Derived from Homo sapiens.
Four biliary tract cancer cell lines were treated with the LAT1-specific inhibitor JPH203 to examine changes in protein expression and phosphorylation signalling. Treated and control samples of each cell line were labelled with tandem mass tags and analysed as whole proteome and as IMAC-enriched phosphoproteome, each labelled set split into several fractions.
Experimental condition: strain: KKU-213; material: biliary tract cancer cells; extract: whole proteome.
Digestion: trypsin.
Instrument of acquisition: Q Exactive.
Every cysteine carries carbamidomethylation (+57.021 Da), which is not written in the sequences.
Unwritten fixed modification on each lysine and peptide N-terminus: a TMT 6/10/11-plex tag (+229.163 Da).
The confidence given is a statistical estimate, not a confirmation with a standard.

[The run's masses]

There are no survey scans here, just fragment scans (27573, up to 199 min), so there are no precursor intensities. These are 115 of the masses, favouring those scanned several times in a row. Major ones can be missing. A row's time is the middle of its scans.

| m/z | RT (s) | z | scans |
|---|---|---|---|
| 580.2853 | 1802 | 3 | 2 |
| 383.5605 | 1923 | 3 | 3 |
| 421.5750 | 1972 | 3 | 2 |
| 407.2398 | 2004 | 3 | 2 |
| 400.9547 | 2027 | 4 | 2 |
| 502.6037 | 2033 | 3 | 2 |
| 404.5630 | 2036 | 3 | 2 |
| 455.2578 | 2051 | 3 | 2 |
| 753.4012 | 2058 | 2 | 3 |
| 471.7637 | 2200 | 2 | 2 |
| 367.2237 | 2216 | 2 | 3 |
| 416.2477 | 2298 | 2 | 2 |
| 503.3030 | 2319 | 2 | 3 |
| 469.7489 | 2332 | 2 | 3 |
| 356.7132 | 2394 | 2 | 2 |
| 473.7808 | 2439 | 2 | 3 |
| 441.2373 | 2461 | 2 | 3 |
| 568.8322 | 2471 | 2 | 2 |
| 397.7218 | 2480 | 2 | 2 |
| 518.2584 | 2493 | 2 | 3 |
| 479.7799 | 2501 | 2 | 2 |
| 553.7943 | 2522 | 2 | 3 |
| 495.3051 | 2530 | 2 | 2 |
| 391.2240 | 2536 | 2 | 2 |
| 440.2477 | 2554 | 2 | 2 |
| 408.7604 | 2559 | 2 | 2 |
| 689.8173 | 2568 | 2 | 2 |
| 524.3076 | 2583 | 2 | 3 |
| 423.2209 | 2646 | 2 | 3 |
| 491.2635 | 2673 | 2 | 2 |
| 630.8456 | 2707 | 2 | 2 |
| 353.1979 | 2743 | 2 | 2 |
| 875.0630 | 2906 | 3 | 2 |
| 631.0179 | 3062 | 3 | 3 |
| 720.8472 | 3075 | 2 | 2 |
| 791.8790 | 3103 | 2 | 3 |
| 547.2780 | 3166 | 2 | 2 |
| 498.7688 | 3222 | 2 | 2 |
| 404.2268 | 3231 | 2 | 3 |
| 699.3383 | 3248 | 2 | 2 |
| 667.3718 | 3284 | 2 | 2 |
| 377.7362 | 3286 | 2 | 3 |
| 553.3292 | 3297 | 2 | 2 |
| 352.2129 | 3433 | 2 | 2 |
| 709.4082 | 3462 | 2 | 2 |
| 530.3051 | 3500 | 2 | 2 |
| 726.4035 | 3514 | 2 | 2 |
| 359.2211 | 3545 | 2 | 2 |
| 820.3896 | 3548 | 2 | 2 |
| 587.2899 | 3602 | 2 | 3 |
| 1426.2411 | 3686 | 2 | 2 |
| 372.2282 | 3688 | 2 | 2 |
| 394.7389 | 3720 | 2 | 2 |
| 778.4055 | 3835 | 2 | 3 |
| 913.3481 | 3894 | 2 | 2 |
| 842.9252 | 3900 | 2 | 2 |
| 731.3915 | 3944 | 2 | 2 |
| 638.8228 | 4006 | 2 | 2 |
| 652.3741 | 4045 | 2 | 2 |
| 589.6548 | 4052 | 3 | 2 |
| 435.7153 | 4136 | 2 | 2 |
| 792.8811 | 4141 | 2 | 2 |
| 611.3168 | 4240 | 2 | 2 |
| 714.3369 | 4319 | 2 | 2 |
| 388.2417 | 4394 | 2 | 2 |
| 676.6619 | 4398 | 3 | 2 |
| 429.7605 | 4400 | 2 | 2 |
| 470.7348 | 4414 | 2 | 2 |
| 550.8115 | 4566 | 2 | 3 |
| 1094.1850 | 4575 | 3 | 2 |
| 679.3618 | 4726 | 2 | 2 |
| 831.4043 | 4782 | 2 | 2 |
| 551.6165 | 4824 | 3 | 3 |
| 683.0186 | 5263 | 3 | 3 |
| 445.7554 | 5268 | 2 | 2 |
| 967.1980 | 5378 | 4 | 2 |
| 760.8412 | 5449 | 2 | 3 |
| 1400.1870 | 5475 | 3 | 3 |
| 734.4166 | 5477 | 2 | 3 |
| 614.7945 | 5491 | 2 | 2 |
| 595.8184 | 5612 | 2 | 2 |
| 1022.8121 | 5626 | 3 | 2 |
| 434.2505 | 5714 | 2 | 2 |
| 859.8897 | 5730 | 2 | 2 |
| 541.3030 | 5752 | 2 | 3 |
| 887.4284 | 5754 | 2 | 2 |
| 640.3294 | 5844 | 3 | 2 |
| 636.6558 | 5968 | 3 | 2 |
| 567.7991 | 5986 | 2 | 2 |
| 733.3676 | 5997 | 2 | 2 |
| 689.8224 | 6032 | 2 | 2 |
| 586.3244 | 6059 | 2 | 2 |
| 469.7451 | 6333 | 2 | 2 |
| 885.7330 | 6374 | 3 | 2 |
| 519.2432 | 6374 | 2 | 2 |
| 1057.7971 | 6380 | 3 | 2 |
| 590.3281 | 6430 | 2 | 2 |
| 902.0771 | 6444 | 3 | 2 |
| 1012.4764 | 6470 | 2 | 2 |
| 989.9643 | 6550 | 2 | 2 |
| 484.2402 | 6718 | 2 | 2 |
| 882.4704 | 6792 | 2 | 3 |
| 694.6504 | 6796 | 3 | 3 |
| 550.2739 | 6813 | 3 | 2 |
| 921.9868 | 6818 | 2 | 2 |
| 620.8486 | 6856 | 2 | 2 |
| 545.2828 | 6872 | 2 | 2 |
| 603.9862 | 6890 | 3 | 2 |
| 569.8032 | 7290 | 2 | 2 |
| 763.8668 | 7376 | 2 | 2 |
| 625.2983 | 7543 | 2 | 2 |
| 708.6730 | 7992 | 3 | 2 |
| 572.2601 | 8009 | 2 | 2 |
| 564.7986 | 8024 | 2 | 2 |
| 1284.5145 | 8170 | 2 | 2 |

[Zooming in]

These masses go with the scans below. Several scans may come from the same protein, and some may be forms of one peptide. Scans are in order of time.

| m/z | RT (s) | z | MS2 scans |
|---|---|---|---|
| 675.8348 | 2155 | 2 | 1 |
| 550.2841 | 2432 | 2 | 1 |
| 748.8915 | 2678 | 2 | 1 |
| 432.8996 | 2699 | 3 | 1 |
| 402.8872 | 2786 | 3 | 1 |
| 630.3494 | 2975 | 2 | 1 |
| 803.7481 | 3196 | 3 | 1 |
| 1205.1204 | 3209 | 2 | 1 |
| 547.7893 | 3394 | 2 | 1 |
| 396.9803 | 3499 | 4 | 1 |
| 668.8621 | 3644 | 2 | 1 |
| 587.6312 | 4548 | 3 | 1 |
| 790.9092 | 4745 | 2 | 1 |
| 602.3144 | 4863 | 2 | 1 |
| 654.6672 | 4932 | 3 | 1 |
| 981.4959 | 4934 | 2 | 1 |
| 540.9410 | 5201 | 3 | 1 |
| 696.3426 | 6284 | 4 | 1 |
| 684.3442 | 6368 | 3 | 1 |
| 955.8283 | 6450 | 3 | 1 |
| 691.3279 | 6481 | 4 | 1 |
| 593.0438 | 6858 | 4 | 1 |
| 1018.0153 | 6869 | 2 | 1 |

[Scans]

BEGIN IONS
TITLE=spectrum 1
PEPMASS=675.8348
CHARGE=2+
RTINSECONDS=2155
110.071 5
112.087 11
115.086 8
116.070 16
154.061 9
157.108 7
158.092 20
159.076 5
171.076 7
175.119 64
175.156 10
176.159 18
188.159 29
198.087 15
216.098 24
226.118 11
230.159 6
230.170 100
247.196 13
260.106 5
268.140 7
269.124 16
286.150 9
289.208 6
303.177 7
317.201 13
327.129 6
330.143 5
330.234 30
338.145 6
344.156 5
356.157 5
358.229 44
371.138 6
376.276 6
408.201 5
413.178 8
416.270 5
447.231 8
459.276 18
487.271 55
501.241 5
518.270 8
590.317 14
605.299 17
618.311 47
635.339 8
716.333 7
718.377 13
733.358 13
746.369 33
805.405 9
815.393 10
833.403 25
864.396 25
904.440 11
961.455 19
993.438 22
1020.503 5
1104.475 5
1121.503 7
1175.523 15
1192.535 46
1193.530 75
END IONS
Proposed peptide: QEMQSAGSQR (near certain)
From: Heterogeneous nuclear ribonucleoprotein A3 (HNRNPA3, P51991)
Labelled peaks: 112.087 [Imm-R-NH3]; 157.108 [y1-H2O]; 158.092 [y1-NH3]; 159.076 [SA internal]; 175.119 [y1]; 198.087 [QS-H2O internal]; 216.098 [QS internal]; 230.170 [tag ion]; 260.106 [MQ internal]; 286.150 [y2-NH3]; 303.177 [y2]; 330.234 [a1]; 344.156 [QSAG internal]; 358.229 [b1]; 447.231 [y4]; 459.276 [a2]; 487.271 [b2]; 501.241 [y5-NH3]; 518.270 [y5]; 590.317 [a3]; 605.299 [y6]; 618.311 [b3]; 716.333 [y7-NH3]; 718.377 [a4]; 733.358 [y7]; 746.369 [b4]; 805.405 [a5]; 815.393 [b5-H2O]; 833.403 [b5]; 864.396 [y8]; 904.440 [b6]; 961.455 [b7]; 993.438 [y9]

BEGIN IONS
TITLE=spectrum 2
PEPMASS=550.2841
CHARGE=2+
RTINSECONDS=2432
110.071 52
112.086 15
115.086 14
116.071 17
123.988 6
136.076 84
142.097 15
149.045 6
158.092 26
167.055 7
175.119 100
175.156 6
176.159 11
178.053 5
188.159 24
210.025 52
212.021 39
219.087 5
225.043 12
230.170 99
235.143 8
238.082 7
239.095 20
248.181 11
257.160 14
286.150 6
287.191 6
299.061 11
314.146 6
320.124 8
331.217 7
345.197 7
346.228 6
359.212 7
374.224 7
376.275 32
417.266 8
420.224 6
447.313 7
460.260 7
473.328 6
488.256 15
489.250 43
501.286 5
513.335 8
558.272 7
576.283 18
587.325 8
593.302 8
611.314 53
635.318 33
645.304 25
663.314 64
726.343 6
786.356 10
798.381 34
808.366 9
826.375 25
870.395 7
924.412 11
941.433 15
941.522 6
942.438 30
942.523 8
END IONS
Proposed peptide: GSDSSYVR (near certain)
From: Unconventional myosin-IXb (MYO9B, Q13459)
Labelled peaks: 112.086 [Imm-R-NH3]; 136.076 [Imm-Y]; 158.092 [y1-NH3]; 175.119 [y1]; 230.170 [tag ion]; 257.160 [y2-NH3]; 287.191 [b1]; 346.228 [a2]; 374.224 [b2]; 420.224 [y3-NH3]; 489.250 [b3]; 558.272 [b4-H2O]; 576.283 [b4]; 593.302 [y5-H2O]; 611.314 [y5]; 635.318 [a5]; 645.304 [b5-H2O]; 663.314 [b5]; 726.343 [y6]; 798.381 [a6]; 808.366 [b6-H2O]; 826.375 [b6]

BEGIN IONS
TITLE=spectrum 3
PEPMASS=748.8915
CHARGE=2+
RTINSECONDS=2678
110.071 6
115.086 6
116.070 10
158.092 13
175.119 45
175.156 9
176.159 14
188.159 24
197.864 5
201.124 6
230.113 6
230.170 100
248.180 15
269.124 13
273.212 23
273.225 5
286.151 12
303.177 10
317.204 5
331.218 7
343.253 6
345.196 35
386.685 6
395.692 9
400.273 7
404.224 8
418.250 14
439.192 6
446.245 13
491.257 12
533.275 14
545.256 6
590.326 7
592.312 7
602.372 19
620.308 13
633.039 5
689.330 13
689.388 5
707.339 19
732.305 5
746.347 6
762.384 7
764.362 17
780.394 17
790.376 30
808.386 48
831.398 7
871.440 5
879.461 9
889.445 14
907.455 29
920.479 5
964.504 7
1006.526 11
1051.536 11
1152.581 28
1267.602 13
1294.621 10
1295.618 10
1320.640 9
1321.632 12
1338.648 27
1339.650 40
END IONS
Proposed peptide: DTSSSTVVSTQR (near certain)
From: Cytotoxic granule associated RNA binding protein TIA1 (TIA1, P31483)
Labelled peaks: 158.092 [y1-NH3]; 175.119 [y1]; 201.124 [TV internal]; 230.113 [TQ internal]; 230.170 [tag ion]; 286.151 [y2-NH3]; 303.177 [y2]; 317.204 [a1]; 345.196 [b1]; 404.224 [y3]; 418.250 [a2]; 446.245 [b2]; 491.257 [y4]; 533.275 [b3]; 590.326 [y5]; 592.312 [a4]; 620.308 [b4]; 689.330 [b5-H2O]; 689.388 [y6]; 707.339 [b5]; 780.394 [a6]; 790.376 [b6-H2O]; 808.386 [b6]; 879.461 [a7]; 889.445 [b7-H2O]; 907.455 [b7]; 964.504 [y9]; 1006.526 [b8]; 1051.536 [y10]; 1152.581 [y11]

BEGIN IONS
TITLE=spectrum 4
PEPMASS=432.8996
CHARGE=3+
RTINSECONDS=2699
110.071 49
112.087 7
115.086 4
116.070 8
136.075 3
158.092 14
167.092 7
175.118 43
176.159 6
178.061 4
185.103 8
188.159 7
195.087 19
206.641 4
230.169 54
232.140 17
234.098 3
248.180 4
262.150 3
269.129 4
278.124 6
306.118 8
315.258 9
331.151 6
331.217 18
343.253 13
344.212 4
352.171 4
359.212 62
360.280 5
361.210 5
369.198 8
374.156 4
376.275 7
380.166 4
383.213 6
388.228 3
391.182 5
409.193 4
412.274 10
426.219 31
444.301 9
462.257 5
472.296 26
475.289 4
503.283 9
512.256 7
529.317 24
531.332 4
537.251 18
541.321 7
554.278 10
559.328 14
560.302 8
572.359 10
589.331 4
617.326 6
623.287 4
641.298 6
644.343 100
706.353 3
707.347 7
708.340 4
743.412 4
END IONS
Proposed peptide: ELGDVQGHGR (near certain)
From: Cytospin-B (SPECC1, Q5M775)
Labelled peaks: 110.071 [Imm-H]; 112.087 [Imm-R-NH3]; 158.092 [y1-NH3]; 167.092 [GH-CO internal]; 175.118 [y1]; 185.103 [y3++]; 195.087 [GH internal]; 230.169 [tag ion]; 232.140 [y2]; 269.129 [y5-NH3++]; 331.217 [a1]; 352.171 [y3-NH3]; 359.212 [b1]; 369.198 [y3]; 380.166 [QGHG internal]; 409.193 [y4-NH3]; 426.219 [y4]; 444.301 [a2]; 472.296 [b2]; 529.317 [b3]; 537.251 [y5-NH3]; 554.278 [y5]; 644.343 [b4]; 743.412 [b5]

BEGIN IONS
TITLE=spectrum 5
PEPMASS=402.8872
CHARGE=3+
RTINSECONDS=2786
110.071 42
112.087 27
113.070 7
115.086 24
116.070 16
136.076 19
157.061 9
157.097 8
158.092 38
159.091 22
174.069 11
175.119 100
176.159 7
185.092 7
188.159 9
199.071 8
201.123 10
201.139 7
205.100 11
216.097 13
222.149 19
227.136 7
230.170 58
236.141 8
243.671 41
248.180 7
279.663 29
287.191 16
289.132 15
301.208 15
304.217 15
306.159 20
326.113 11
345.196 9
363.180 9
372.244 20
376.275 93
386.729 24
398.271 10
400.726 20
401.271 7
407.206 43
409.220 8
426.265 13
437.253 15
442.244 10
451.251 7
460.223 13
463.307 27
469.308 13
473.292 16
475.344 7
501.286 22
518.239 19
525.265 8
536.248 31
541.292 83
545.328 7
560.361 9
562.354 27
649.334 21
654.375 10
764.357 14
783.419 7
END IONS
Proposed peptide: GRDLETMR (near certain)
From: Importin subunit alpha-3 (KPNA4, O00629)
Labelled peaks: 112.087 [Imm-R-NH3]; 158.092 [y1-NH3]; 175.119 [y1]; 222.149 [b2++]; 230.170 [tag ion]; 279.663 [b3++]; 287.191 [b1]; 289.132 [y2-NH3]; 306.159 [y2]; 400.726 [b5++]; 407.206 [y3]; 426.265 [b2-NH3]; 442.244 [b6-H2O++]; 451.251 [b6++]; 518.239 [y4-H2O]; 536.248 [y4]; 541.292 [b3-NH3]; 649.334 [y5]; 654.375 [b4-NH3]; 764.357 [y6]; 783.419 [b5-NH3]

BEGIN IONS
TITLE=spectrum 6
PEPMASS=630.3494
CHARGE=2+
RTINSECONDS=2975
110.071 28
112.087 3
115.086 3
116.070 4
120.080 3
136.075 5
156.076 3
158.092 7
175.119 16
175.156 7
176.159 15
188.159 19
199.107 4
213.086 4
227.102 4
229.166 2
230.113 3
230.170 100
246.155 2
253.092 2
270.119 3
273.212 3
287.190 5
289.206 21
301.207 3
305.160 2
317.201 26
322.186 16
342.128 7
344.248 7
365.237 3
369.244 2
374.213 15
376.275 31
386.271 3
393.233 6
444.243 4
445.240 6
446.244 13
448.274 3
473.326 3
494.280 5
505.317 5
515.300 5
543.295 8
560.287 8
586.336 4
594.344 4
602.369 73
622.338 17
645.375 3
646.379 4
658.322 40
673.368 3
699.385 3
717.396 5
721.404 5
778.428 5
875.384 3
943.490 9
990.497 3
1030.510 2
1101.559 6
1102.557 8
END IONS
Proposed peptide: SPEDPEK (near certain)
From: DNA-dependent protein kinase catalytic subunit (PRKDC, P78527) (or a close relative)
Labelled peaks: 230.170 [tag ion]; 289.206 [a1]; 317.201 [b1]; 342.128 [PED internal]; 376.275 [y1]; 505.317 [y2]; 515.300 [a3]; 543.295 [b3]; 602.369 [y3]; 658.322 [b4]; 699.385 [y4-H2O]; 717.396 [y4]; 943.490 [y6]

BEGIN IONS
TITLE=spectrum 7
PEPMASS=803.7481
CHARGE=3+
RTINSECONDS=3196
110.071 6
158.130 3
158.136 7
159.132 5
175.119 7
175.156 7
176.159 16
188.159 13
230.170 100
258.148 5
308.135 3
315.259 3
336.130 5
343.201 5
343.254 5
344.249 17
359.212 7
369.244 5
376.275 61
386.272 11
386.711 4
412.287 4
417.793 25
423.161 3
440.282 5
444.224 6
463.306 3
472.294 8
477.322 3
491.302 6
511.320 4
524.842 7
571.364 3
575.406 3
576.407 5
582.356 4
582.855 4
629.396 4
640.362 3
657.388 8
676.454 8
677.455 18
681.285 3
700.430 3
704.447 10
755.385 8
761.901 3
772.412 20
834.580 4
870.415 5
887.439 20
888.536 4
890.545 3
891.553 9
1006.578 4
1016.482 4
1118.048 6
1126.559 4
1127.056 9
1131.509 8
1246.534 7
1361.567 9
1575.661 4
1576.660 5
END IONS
Proposed peptide: RAAEDDEDDDVDTKK (near certain)
From: Prothymosin alpha (PTMA, P06454)
Labelled peaks: 230.170 [tag ion]; 376.275 [y1]; 386.272 [b1]; 386.711 [b5++]; 417.793 [y3++]; 440.282 [b2-NH3]; 444.224 [b6++]; 511.320 [b3-NH3]; 524.842 [y5++]; 582.356 [y6++]; 582.855 [y6++ isotope]; 629.396 [a4]; 640.362 [b4-NH3]; 657.388 [b4]; 681.285 [b10++]; 755.385 [b5-NH3]; 761.901 [y9++]; 772.412 [b5]; 834.580 [y3]; 870.415 [b6-NH3]; 887.439 [b6]; 1016.482 [b7]; 1131.509 [b8]; 1246.534 [b9]; 1361.567 [b10]; 1575.661 [b12]; 1576.660 [b12 isotope]

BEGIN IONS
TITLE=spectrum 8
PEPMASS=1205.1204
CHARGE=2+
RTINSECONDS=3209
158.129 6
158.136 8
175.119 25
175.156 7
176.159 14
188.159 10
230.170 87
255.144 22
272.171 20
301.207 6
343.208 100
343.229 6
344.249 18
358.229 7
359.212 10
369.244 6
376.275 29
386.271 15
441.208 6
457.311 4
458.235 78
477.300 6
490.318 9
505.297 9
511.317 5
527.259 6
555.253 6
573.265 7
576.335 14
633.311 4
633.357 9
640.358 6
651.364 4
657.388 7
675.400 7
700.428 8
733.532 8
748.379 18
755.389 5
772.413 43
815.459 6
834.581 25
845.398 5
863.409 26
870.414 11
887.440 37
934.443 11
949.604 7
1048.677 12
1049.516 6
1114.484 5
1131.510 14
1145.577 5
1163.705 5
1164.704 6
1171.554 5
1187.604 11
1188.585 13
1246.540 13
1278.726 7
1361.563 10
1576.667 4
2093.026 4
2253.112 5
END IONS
Same neutral mass as scan 7, at another charge and at about the same time. Shared peaks include that scan's b4, b5, b6, b8, b9, b10, y1 and y3.
Proposed peptide: RAAEDDEDDDVDTKK (near certain)
From: Prothymosin alpha (PTMA, P06454)
Labelled peaks: 230.170 [tag ion]; 376.275 [y1]; 386.271 [b1]; 457.311 [b2]; 511.317 [b3-NH3]; 640.358 [b4-NH3]; 657.388 [b4]; 733.532 [y2]; 755.389 [b5-NH3]; 772.413 [b5]; 834.581 [y3]; 870.414 [b6-NH3]; 887.440 [b6]; 949.604 [y4]; 1048.677 [y5]; 1114.484 [b8-NH3]; 1131.510 [b8]; 1163.705 [y6]; 1164.704 [y6 isotope]; 1246.540 [b9]; 1278.726 [y7]; 1361.563 [b10]

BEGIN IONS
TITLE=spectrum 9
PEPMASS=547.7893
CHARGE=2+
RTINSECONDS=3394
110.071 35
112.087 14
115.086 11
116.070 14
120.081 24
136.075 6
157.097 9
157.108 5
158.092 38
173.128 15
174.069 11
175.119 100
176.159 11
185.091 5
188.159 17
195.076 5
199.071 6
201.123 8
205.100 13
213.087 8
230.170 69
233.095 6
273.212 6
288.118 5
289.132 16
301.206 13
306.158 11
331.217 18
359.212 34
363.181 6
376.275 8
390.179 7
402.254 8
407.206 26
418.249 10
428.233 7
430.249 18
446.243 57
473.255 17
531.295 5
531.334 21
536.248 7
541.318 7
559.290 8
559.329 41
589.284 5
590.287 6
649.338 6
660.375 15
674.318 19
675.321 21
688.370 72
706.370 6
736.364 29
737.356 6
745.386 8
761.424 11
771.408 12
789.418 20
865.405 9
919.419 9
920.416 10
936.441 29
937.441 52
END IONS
Proposed peptide: ESIETMR (near certain)
From: Transmembrane emp24 domain-containing protein 1 (TMED1, Q13445)
Labelled peaks: 112.087 [Imm-R-NH3]; 157.108 [y1-H2O]; 158.092 [y1-NH3]; 173.128 [SI-CO internal]; 175.119 [y1]; 201.123 [SI internal]; 205.100 [TM-CO internal]; 230.170 [tag ion]; 233.095 [TM internal]; 289.132 [y2-NH3]; 306.158 [y2]; 331.217 [a1]; 359.212 [b1]; 390.179 [y3-NH3]; 407.206 [y3]; 418.249 [a2]; 428.233 [b2-H2O]; 446.243 [b2]; 531.334 [a3]; 536.248 [y4]; 541.318 [b3-H2O]; 559.329 [b3]; 649.338 [y5]; 660.375 [a4]; 688.370 [b4]; 736.364 [y6]; 761.424 [a5]; 771.408 [b5-H2O]; 789.418 [b5]

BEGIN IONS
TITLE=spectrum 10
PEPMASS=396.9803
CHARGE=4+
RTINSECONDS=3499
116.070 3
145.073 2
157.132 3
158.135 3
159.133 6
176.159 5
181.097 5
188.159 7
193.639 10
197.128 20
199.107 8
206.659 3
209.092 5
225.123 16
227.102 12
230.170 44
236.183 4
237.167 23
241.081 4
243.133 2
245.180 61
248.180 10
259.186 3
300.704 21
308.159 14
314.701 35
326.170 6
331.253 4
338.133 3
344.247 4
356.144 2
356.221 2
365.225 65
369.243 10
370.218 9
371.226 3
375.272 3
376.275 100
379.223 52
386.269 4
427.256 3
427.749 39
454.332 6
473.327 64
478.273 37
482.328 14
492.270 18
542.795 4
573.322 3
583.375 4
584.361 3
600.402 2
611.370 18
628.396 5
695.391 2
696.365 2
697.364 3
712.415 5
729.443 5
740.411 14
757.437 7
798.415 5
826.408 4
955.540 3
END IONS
Proposed peptide: RLEEPEEPK (near certain)
From: Eukaryotic translation initiation factor 3 subunit J (EIF3J, O75822)
Labelled peaks: 193.639 [b1++]; 199.107 [EP-CO internal]; 209.092 [EP-H2O internal]; 225.123 [LE-H2O internal]; 227.102 [EP internal]; 230.170 [tag ion]; 237.167 [y2++]; 243.133 [LE internal]; 314.701 [b3++]; 338.133 [EEP-H2O internal]; 356.144 [EEP internal]; 370.218 [b4-H2O++]; 376.275 [y1]; 379.223 [b4++]; 386.269 [b1]; 427.749 [b5++]; 473.327 [y2]; 482.328 [b2-NH3]; 492.270 [b6++]; 584.361 [y3-H2O]; 600.402 [a3]; 611.370 [b3-NH3]; 628.396 [b3]; 729.443 [a4]; 740.411 [b4-NH3]; 757.437 [b4]

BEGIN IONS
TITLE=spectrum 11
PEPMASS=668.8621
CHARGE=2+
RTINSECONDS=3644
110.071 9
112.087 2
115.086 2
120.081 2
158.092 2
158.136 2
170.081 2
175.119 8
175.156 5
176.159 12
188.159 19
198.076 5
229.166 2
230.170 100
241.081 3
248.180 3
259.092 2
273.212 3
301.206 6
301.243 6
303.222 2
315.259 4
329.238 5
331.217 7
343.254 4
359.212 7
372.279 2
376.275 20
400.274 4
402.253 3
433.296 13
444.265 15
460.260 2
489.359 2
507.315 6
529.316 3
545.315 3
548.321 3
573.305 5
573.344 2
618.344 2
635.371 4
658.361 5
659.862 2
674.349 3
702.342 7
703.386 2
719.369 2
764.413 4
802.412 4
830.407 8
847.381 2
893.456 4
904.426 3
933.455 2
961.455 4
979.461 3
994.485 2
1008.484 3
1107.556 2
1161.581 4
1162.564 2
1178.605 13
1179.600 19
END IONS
Proposed peptide: VDEEQMK (near certain)
From: X-ray repair cross-complementing protein 5 (XRCC5, P13010)
Labelled peaks: 230.170 [tag ion]; 301.243 [a1]; 329.238 [b1]; 376.275 [y1]; 444.265 [b2]; 507.315 [y2]; 545.315 [a3]; 573.305 [b3]; 618.344 [y3-NH3]; 635.371 [y3]; 659.862 [parent-H2O++]; 674.349 [a4]; 702.342 [b4]; 764.413 [y4]; 802.412 [a5]; 830.407 [b5]; 893.456 [y5]; 933.455 [a6]; 961.455 [b6]; 1008.484 [y6]

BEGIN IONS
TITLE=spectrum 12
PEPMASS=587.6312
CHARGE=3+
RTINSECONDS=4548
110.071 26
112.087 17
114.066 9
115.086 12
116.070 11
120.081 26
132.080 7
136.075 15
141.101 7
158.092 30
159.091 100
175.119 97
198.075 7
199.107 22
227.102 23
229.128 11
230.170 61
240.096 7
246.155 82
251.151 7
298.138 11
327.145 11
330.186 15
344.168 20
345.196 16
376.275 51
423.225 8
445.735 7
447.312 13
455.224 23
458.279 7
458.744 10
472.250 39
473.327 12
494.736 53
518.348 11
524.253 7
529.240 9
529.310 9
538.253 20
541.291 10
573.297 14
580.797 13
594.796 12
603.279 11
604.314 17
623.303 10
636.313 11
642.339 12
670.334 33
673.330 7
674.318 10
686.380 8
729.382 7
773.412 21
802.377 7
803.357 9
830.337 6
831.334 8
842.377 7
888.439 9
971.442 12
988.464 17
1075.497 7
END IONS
Proposed peptide: DRGEWDSLTPEAR (near certain)
From: Ubiquitin conjugation factor E4 A (UBE4A, Q14139)
Labelled peaks: 112.087 [Imm-R-NH3]; 158.092 [y1-NH3]; 159.091 [Imm-W]; 175.119 [y1]; 199.107 [TP internal]; 227.102 [PE internal]; 229.128 [y2-NH3]; 230.170 [tag ion]; 246.155 [y2]; 251.151 [b2++]; 298.138 [PEA internal]; 345.196 [b1]; 455.224 [y4-NH3]; 472.250 [y4]; 494.736 [b6++]; 538.253 [b7++]; 541.291 [b3-NH3]; 573.297 [y5]; 594.796 [b8++]; 636.313 [b9-H2O++]; 670.334 [b4-NH3]; 686.380 [y6]; 773.412 [y7]; 888.439 [y8]; 971.442 [b6-NH3]; 988.464 [b6]; 1075.497 [b7]

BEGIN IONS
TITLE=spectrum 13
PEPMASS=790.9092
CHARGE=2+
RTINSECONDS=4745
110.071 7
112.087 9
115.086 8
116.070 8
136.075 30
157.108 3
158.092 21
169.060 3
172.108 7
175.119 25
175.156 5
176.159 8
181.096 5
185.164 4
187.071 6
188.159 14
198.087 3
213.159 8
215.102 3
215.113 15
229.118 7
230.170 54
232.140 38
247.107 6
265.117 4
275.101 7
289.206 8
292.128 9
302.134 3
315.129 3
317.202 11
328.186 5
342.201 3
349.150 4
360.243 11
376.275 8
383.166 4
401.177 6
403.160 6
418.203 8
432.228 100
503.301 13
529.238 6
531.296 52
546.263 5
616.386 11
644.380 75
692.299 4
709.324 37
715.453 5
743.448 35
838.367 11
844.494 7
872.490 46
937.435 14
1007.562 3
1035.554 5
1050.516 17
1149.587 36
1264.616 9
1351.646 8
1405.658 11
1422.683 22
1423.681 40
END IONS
Proposed peptide: SDVLVEYQGEGR (near certain)
From: N-acetylglucosamine-6-sulfatase (GNS, P15586)
Labelled peaks: 112.087 [Imm-R-NH3]; 136.075 [Imm-Y]; 157.108 [y1-H2O]; 158.092 [y1-NH3]; 169.060 [GE-H2O internal]; 175.119 [y1]; 185.164 [VL-CO internal]; 187.071 [GE internal]; 213.159 [VL internal]; 215.102 [DV internal]; 215.113 [y2-NH3]; 229.118 [VE internal]; 230.170 [tag ion]; 232.140 [y2]; 289.206 [a1]; 292.128 [YQ internal]; 315.129 [QGE internal]; 317.202 [b1]; 328.186 [DVL internal]; 342.201 [LVE internal]; 349.150 [YQG internal]; 401.177 [y4-NH3]; 418.203 [y4]; 432.228 [b2]; 503.301 [a3]; 529.238 [y5-NH3]; 531.296 [b3]; 546.263 [y5]; 616.386 [a4]; 644.380 [b4]; 692.299 [y6-NH3]; 709.324 [y6]; 715.453 [a5]; 743.448 [b5]; 838.367 [y7]; 844.494 [a6]; 872.490 [b6]; 937.435 [y8]; 1007.562 [a7]; 1035.554 [b7]; 1050.516 [y9]; 1149.587 [y10]; 1264.616 [y11]

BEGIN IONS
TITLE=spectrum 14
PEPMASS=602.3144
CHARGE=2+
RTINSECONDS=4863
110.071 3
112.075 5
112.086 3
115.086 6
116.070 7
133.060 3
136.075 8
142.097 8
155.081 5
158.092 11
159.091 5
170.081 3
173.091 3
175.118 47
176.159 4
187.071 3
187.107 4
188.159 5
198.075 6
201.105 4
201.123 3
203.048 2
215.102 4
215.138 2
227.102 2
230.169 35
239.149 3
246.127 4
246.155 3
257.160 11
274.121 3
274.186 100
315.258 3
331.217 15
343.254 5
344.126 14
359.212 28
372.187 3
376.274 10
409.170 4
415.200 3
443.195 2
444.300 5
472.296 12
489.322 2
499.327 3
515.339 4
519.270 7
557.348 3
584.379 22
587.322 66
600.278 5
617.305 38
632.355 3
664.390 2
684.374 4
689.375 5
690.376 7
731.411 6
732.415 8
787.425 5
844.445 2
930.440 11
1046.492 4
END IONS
Proposed peptide: ELDPMDVR (near certain)
From: Neurogenic locus notch homolog protein 1 (NOTCH1, P46531)
Labelled peaks: 112.086 [Imm-R-NH3]; 158.092 [y1-NH3]; 175.118 [y1]; 187.107 [DV-CO internal]; 215.102 [DV internal]; 230.169 [tag ion]; 257.160 [y2-NH3]; 274.186 [y2]; 331.217 [a1]; 344.126 [DPM internal]; 359.212 [b1]; 372.187 [y3-NH3]; 443.195 [PMDV internal]; 444.300 [a2]; 472.296 [b2]; 587.322 [b3]; 600.278 [y5-NH3]; 617.305 [y5]; 684.374 [b4]; 930.440 [b6]

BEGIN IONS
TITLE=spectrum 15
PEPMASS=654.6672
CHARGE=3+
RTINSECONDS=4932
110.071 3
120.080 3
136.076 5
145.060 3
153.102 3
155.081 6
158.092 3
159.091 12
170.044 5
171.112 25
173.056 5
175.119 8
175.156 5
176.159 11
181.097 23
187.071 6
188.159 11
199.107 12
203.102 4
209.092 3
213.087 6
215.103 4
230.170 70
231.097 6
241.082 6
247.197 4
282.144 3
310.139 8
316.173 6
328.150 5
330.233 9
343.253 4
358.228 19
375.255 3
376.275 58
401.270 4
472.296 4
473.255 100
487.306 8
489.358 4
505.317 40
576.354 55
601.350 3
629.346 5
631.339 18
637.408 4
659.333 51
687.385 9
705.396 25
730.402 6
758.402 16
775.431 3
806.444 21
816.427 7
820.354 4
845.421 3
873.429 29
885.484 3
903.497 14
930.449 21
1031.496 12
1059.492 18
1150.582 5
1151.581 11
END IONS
Proposed peptide: QDWVDGEPTEAEK (near certain)
From: DNA-dependent protein kinase catalytic subunit (PRKDC, P78527)
Labelled peaks: 145.060 [DG-CO internal]; 159.091 [Imm-W]; 171.112 [PT-CO internal]; 173.056 [DG internal]; 181.097 [PT-H2O internal]; 187.071 [GE internal]; 199.107 [PT internal]; 203.102 [TE-CO internal]; 213.087 [TE-H2O internal]; 215.103 [VD internal]; 230.170 [tag ion]; 231.097 [TE internal]; 310.139 [EPT-H2O internal]; 328.150 [EPT internal]; 330.233 [a1]; 358.228 [b1]; 376.275 [y1]; 473.255 [b2]; 487.306 [y2-H2O]; 505.317 [y2]; 576.354 [y3]; 631.339 [a3]; 659.333 [b3]; 687.385 [y4-H2O]; 705.396 [y4]; 730.402 [a4]; 758.402 [b4]; 806.444 [y5]; 873.429 [b5]; 885.484 [y6-H2O]; 903.497 [y6]; 930.449 [b6]; 1031.496 [a7]; 1059.492 [b7]

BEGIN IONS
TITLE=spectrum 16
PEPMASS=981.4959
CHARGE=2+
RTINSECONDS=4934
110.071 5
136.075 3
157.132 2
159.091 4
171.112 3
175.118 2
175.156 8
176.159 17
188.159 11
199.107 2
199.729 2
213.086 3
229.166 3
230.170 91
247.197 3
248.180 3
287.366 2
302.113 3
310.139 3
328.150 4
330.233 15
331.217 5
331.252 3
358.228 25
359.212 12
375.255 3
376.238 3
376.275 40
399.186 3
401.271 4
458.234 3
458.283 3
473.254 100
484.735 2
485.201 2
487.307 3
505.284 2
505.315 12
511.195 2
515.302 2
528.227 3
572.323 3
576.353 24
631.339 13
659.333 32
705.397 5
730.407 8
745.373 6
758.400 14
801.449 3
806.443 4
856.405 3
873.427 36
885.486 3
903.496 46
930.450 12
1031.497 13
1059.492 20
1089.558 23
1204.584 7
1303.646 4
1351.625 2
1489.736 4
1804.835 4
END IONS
The same neutral mass as scan 15, at another charge and at about the same time. Shared peaks include scan 15's b6, b7, y1, y2, y3, y4, y5 and y6.
Proposed peptide: QDWVDGEPTEAEK (near certain)
From: DNA-dependent protein kinase catalytic subunit (PRKDC, P78527)
Labelled peaks: 159.091 [Imm-W]; 171.112 [PT-CO internal]; 199.107 [PT internal]; 230.170 [tag ion]; 302.113 [DW internal]; 310.139 [EPT-H2O internal]; 328.150 [EPT internal]; 330.233 [a1]; 358.228 [b1]; 376.275 [y1]; 399.186 [PTEA internal]; 473.254 [b2]; 487.307 [y2-H2O]; 505.315 [y2]; 528.227 [PTEAE internal]; 576.353 [y3]; 631.339 [a3]; 659.333 [b3]; 705.397 [y4]; 730.407 [a4]; 745.373 [y11++]; 758.400 [b4]; 806.443 [y5]; 856.405 [b5-NH3]; 873.427 [b5]; 885.486 [y6-H2O]; 903.496 [y6]; 930.450 [b6]; 1031.497 [a7]; 1059.492 [b7]; 1089.558 [y8]; 1204.584 [y9]; 1303.646 [y10]; 1489.736 [y11]

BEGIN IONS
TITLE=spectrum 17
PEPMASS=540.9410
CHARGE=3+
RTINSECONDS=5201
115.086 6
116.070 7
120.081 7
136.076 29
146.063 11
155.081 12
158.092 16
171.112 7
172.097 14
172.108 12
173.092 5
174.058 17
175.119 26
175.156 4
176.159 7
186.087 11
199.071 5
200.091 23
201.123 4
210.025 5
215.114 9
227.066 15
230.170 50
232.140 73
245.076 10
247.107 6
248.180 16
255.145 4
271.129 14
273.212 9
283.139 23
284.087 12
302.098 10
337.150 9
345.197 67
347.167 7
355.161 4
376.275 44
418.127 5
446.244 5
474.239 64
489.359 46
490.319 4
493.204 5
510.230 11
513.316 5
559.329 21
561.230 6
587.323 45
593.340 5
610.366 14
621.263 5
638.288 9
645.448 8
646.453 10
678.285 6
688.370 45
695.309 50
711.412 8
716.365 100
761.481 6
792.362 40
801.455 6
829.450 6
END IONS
Proposed peptide: N[+0.9840]ELEIPGQYDGR (near certain)
From: DNA-dependent protein kinase catalytic subunit (PRKDC, P78527)
Labelled peaks: 136.076 [Imm-Y]; 155.081 [PG internal]; 158.092 [y1-NH3]; 175.119 [y1]; 186.087 [GQ internal]; 215.114 [y2-NH3]; 230.170 [tag ion]; 232.140 [y2]; 247.107 [y4-NH3++]; 283.139 [PGQ internal]; 345.197 [b1]; 347.167 [y3]; 446.244 [a2]; 474.239 [b2]; 493.204 [y4-NH3]; 510.230 [y4]; 559.329 [a3]; 561.230 [PGQYD internal]; 587.323 [b3]; 621.263 [y5-NH3]; 638.288 [y5]; 678.285 [y6-NH3]; 688.370 [a4]; 695.309 [y6]; 716.365 [b4]; 792.362 [y7]; 801.455 [a5]; 829.450 [b5]

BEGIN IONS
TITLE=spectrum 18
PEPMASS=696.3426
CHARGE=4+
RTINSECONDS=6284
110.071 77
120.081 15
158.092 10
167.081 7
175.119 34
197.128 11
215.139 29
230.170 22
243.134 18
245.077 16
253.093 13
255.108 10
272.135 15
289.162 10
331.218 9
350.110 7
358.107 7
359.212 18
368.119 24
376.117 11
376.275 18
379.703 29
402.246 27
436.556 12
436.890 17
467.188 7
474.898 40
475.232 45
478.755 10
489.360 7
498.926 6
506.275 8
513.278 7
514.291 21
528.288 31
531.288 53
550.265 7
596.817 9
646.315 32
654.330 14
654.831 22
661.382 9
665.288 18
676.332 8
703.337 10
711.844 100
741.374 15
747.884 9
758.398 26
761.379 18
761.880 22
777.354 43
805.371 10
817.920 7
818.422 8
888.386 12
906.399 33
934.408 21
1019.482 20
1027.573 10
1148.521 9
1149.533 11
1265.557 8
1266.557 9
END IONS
Proposed peptide: EQRDPTVHDDVLELEMDELNR (near certain)
From: DNA-dependent protein kinase catalytic subunit (PRKDC, P78527)
Labelled peaks: 110.071 [Imm-H]; 158.092 [y1-NH3]; 175.119 [y1]; 215.139 [LE-CO internal]; 230.170 [tag ion]; 243.134 [LE internal]; 245.077 [DE internal]; 253.093 [HD internal]; 272.135 [y2-NH3]; 289.162 [y2]; 331.218 [a1]; 358.107 [EMD-H2O internal]; 359.212 [b1]; 368.119 [HDD internal]; 376.117 [EMD internal]; 379.703 [b4++]; 402.246 [y3]; 436.556 [b9+++]; 436.890 [b9+++ isotope]; 467.188 [VHDD internal]; 474.898 [b10+++]; 475.232 [b10+++ isotope]; 478.755 [b6++]; 513.278 [y4-H2O]; 528.288 [b7++]; 531.288 [y4]; 550.265 [PTVHD internal]; 596.817 [b8++]; 646.315 [y5]; 654.330 [b9++]; 654.831 [b9++ isotope]; 665.288 [PTVHDD internal]; 703.337 [b10-NH3++]; 711.844 [b10++]; 741.374 [b4-NH3]; 758.398 [b4]; 761.379 [b11++]; 761.880 [b11++ isotope]; 777.354 [y6]; 817.920 [b12++]; 818.422 [b12++ isotope]; 888.386 [y7-H2O]; 906.399 [y7]; 1019.482 [y8]; 1148.521 [y9]; 1149.533 [y9 isotope]

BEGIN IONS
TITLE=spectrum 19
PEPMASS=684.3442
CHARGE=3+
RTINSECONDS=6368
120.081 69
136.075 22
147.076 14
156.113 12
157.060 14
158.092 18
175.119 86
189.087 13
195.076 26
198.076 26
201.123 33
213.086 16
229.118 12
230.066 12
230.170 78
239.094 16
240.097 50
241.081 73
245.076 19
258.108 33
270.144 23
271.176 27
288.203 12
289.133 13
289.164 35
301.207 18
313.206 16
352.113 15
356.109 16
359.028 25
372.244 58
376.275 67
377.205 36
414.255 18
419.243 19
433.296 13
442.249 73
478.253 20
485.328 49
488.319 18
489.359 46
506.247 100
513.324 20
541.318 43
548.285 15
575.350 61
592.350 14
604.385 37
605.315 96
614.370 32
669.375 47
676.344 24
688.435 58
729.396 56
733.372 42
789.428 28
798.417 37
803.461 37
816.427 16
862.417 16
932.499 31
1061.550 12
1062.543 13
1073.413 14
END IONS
Proposed peptide: M[+15.9949]EVQEQEEDISSLIR (near certain)
From: DNA-dependent protein kinase catalytic subunit (PRKDC, P78527)
Labelled peaks: 158.092 [y1-NH3]; 175.119 [y1]; 230.170 [tag ion]; 271.176 [y2-NH3]; 288.203 [y2]; 377.205 [b1]; 442.249 [b2-CH4SO]; 478.253 [a2]; 488.319 [y4]; 506.247 [b2]; 541.318 [b3-CH4SO]; 575.350 [y5]; 605.315 [b3]; 669.375 [b4-CH4SO]; 688.435 [y6]; 733.372 [b4]; 798.417 [b5-CH4SO]; 803.461 [y7]; 862.417 [b5]; 932.499 [y8]; 1061.550 [y9]

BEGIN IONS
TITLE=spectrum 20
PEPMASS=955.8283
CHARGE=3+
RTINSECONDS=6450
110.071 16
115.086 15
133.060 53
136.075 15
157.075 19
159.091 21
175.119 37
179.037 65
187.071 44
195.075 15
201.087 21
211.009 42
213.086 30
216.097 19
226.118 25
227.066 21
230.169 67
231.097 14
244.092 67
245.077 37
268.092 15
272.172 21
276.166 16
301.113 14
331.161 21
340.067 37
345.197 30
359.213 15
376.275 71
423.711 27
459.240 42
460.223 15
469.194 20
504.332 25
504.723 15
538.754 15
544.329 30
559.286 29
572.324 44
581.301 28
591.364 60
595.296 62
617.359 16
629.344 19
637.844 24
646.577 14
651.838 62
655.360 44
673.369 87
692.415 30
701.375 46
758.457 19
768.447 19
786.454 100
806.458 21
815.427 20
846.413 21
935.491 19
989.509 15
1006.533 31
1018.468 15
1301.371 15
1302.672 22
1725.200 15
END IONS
Proposed peptide: ESREDETLLVVETEAENTSQK (near certain)
From: Unconventional myosin-IXb (MYO9B, Q13459)
Labelled peaks: 230.169 [tag ion]; 359.213 [b1]; 376.275 [y1]; 423.711 [b5++]; 504.332 [y2]; 538.754 [b7++]; 559.286 [y8-H2O++]; 591.364 [y3]; 595.296 [b8++]; 651.838 [b9++]; 692.415 [y4]; 701.375 [b10++]; 806.458 [y5]; 815.427 [b12++]; 846.413 [b5]; 935.491 [y6]; 989.509 [y7-NH3]; 1006.533 [y7]; 1302.672 [b9]

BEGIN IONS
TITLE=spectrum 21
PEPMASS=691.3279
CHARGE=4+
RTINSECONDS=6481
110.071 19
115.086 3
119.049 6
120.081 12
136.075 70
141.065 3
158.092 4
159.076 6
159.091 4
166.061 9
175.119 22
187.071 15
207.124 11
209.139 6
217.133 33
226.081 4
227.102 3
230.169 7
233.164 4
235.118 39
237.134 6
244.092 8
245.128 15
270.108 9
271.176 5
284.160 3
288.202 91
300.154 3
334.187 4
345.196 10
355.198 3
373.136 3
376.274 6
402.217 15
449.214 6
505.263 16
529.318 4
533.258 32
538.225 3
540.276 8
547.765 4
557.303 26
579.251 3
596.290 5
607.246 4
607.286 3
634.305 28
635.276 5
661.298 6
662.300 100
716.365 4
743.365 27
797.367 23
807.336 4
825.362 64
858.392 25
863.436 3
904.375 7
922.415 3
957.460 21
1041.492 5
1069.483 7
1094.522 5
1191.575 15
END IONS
Proposed peptide: DGMEYP[+15.9949]FIGEGEPHVDGEPGDLR isolated at M+1 (likely) / DGMEYPFIGEGEP[+15.9949]HVDGEPGDLR isolated at M+1 (long shot)
The peaks do not settle the modification site.
From: DnaJ homolog subfamily B member 11 (DNAJB11, Q9UBS4)
Labelled peaks, assuming the first: 110.071 [Imm-H]; 120.081 [Imm-F]; 136.075 [Imm-Y]; 158.092 [y1-NH3]; 159.076 [GE-CO internal]; 175.119 [y1]; 187.071 [GE internal]; 207.124 [PH-CO internal]; 209.139 [HV-CO internal]; 226.081 [GEG-H2O internal]; 227.102 [EP internal]; 230.169 [tag ion]; 235.118 [PH internal]; 237.134 [HV internal]; 244.092 [GEG internal]; 270.108 [PGD internal]; 271.176 [y2-NH3]; 288.202 [y2]; 300.154 [IGE internal]; 334.187 [PHV internal]; 345.196 [b1]; 373.136 [GEGE internal]; 402.217 [b2]; 449.214 [PHVD internal]; 505.263 [a3]; 533.258 [b3]; 540.276 [y5-NH3]; 547.765 [y10++]; 557.303 [y5]; 596.290 [y11++]; 634.305 [a4]; 635.276 [PHVDGE internal]; 662.300 [b4]; 743.365 [y7]; 797.367 [a5]; 825.362 [b5]; 858.392 [y8]; 957.460 [y9]; 1094.522 [y10]; 1191.575 [y11]

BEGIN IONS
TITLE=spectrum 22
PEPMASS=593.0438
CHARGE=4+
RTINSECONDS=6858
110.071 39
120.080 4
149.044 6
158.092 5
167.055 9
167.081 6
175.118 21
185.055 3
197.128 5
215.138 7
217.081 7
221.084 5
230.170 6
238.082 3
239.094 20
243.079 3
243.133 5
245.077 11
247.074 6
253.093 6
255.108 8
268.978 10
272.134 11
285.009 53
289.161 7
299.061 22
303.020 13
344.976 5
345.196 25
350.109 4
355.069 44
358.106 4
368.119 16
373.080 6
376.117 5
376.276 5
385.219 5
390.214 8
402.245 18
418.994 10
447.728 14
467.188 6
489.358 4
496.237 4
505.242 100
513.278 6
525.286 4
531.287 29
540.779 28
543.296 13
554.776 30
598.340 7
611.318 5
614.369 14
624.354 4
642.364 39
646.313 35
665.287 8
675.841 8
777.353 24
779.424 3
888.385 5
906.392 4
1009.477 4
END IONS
Relative to scan 18, this peptide measures about 413.20 Da lighter. Shared peaks include scan 18's y1, y2, y3, y4, y5, y6 and y7. Shifted by that mass, divided by the ion's charge: that scan's b4 to 345.196 (b1 here), b8++ to 390.214 (b5++ here), b9++ to 447.728 (b6++ here), b10++ to 505.242 (b7++ here), b11++ to 554.776 (b8++ here).
Proposed peptide: DPTVHDDVLELEMDELNR (near certain)
From: DNA-dependent protein kinase catalytic subunit (PRKDC, P78527)
Labelled peaks: 110.071 [Imm-H]; 158.092 [y1-NH3]; 175.118 [y1]; 215.138 [LE-CO internal]; 217.081 [DE-CO internal]; 230.170 [tag ion]; 243.133 [LE internal]; 245.077 [DE internal]; 247.074 [MD internal]; 253.093 [HD internal]; 272.134 [y2-NH3]; 289.161 [y2]; 345.196 [b1]; 358.106 [EMD-H2O internal]; 368.119 [HDD internal]; 376.117 [EMD internal]; 385.219 [y3-NH3]; 390.214 [b5++]; 402.245 [y3]; 447.728 [b6++]; 467.188 [VHDD internal]; 496.237 [b7-H2O++]; 505.242 [b7++]; 513.278 [y4-H2O]; 525.286 [b3-H2O]; 531.287 [y4]; 543.296 [b3]; 554.776 [b8++]; 611.318 [b9++]; 614.369 [a4]; 624.354 [b4-H2O]; 642.364 [b4]; 646.313 [y5]; 665.287 [PTVHDD internal]; 675.841 [b10++]; 777.353 [y6]; 779.424 [b5]; 888.385 [y7-H2O]; 906.392 [y7]; 1009.477 [b7]

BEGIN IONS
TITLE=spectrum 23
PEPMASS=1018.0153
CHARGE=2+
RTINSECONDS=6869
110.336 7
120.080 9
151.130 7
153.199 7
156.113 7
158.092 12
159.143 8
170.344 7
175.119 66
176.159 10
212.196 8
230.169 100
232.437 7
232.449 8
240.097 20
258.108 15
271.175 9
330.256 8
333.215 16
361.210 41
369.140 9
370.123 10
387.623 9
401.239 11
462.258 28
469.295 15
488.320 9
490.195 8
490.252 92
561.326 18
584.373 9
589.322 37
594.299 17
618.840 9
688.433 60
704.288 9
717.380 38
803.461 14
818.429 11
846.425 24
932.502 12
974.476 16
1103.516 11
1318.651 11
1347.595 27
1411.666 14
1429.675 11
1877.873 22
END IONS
Compared with scan 19, the neutral mass is about 15.99 Da lighter. The peaks in common include that scan's y1, y4, y6, y7 and y8. Shifted by that mass: scan 19's b1 to 361.210, b2 to 490.252, b3 to 589.322, b4 to 717.380, b5 to 846.425.
Proposed peptide: MEVQEQEEDISSLIR (near certain)
From: DNA-dependent protein kinase catalytic subunit (PRKDC, P78527)
Labelled peaks: 158.092 [y1-NH3]; 175.119 [y1]; 230.169 [tag ion]; 240.097 [QE-H2O internal]; 258.108 [QE internal]; 271.175 [y2-NH3]; 333.215 [a1]; 361.210 [b1]; 401.239 [ISSL internal]; 462.258 [a2]; 488.320 [y4]; 490.252 [b2]; 561.326 [a3]; 589.322 [b3]; 688.433 [y6]; 717.380 [b4]; 803.461 [y7]; 818.429 [a5]; 846.425 [b5]; 932.502 [y8]; 974.476 [b6]; 1103.516 [b7]; 1318.651 [y11]; 1347.595 [b9]; 1429.675 [y12-NH3]

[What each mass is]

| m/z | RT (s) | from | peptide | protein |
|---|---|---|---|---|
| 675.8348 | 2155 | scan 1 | QEMQSAGSQR | HNRNPA3 |
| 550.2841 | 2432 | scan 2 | GSDSSYVR | MYO9B |
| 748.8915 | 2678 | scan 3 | DTSSSTVVSTQR | TIA1 |
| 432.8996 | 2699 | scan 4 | ELGDVQGHGR | SPECC1 |
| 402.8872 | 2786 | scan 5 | GRDLETMR | KPNA4 |
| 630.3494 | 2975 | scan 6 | SPEDPEK | PRKDC (or a close relative) |
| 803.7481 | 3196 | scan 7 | RAAEDDEDDDVDTKK | PTMA |
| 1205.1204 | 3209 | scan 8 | RAAEDDEDDDVDTKK | PTMA |
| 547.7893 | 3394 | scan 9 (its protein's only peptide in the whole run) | ESIETMR | TMED1 (rests on one peptide) |
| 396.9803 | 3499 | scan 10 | RLEEPEEPK | EIF3J |
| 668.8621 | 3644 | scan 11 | VDEEQMK | XRCC5 |
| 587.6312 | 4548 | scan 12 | DRGEWDSLTPEAR | UBE4A |
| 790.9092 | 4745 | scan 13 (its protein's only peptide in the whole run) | SDVLVEYQGEGR | GNS (rests on one peptide) |
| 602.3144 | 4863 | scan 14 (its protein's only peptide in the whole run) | ELDPMDVR | NOTCH1 (rests on one peptide) |
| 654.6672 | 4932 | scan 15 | QDWVDGEPTEAEK | PRKDC |
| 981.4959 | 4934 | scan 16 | QDWVDGEPTEAEK | PRKDC |
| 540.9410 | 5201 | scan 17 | N[+0.9840]ELEIPGQYDGR | PRKDC |
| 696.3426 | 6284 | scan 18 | EQRDPTVHDDVLELEMDELNR | PRKDC |
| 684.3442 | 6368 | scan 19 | M[+15.9949]EVQEQEEDISSLIR | PRKDC |
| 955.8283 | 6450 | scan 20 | ESREDETLLVVETEAENTSQK | MYO9B |
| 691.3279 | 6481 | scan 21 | DGMEYP[+15.9949]FIGEGEPHVDGEPGDLR isolated at M+1 (site uncertain) | DNAJB11 |
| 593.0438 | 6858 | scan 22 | DPTVHDDVLELEMDELNR | PRKDC |
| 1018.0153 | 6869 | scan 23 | MEVQEQEEDISSLIR | PRKDC |

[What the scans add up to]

- Scans 2 and 20: 2 peptides of Unconventional myosin-IXb (MYO9B, Q13459). These scans cover residues 665-672 and 1196-1216 of its 2157 residues.
- Scans 6, 15, 16, 17, 18, 19, 22 and 23: 6 peptides of DNA-dependent protein kinase catalytic subunit (PRKDC, P78527). These scans cover residues 694-700, 2070-2090, 2979-2991, 3218-3232 and 3697-3708 of its 4128 residues. 1 of the peptides could also come from a close relative.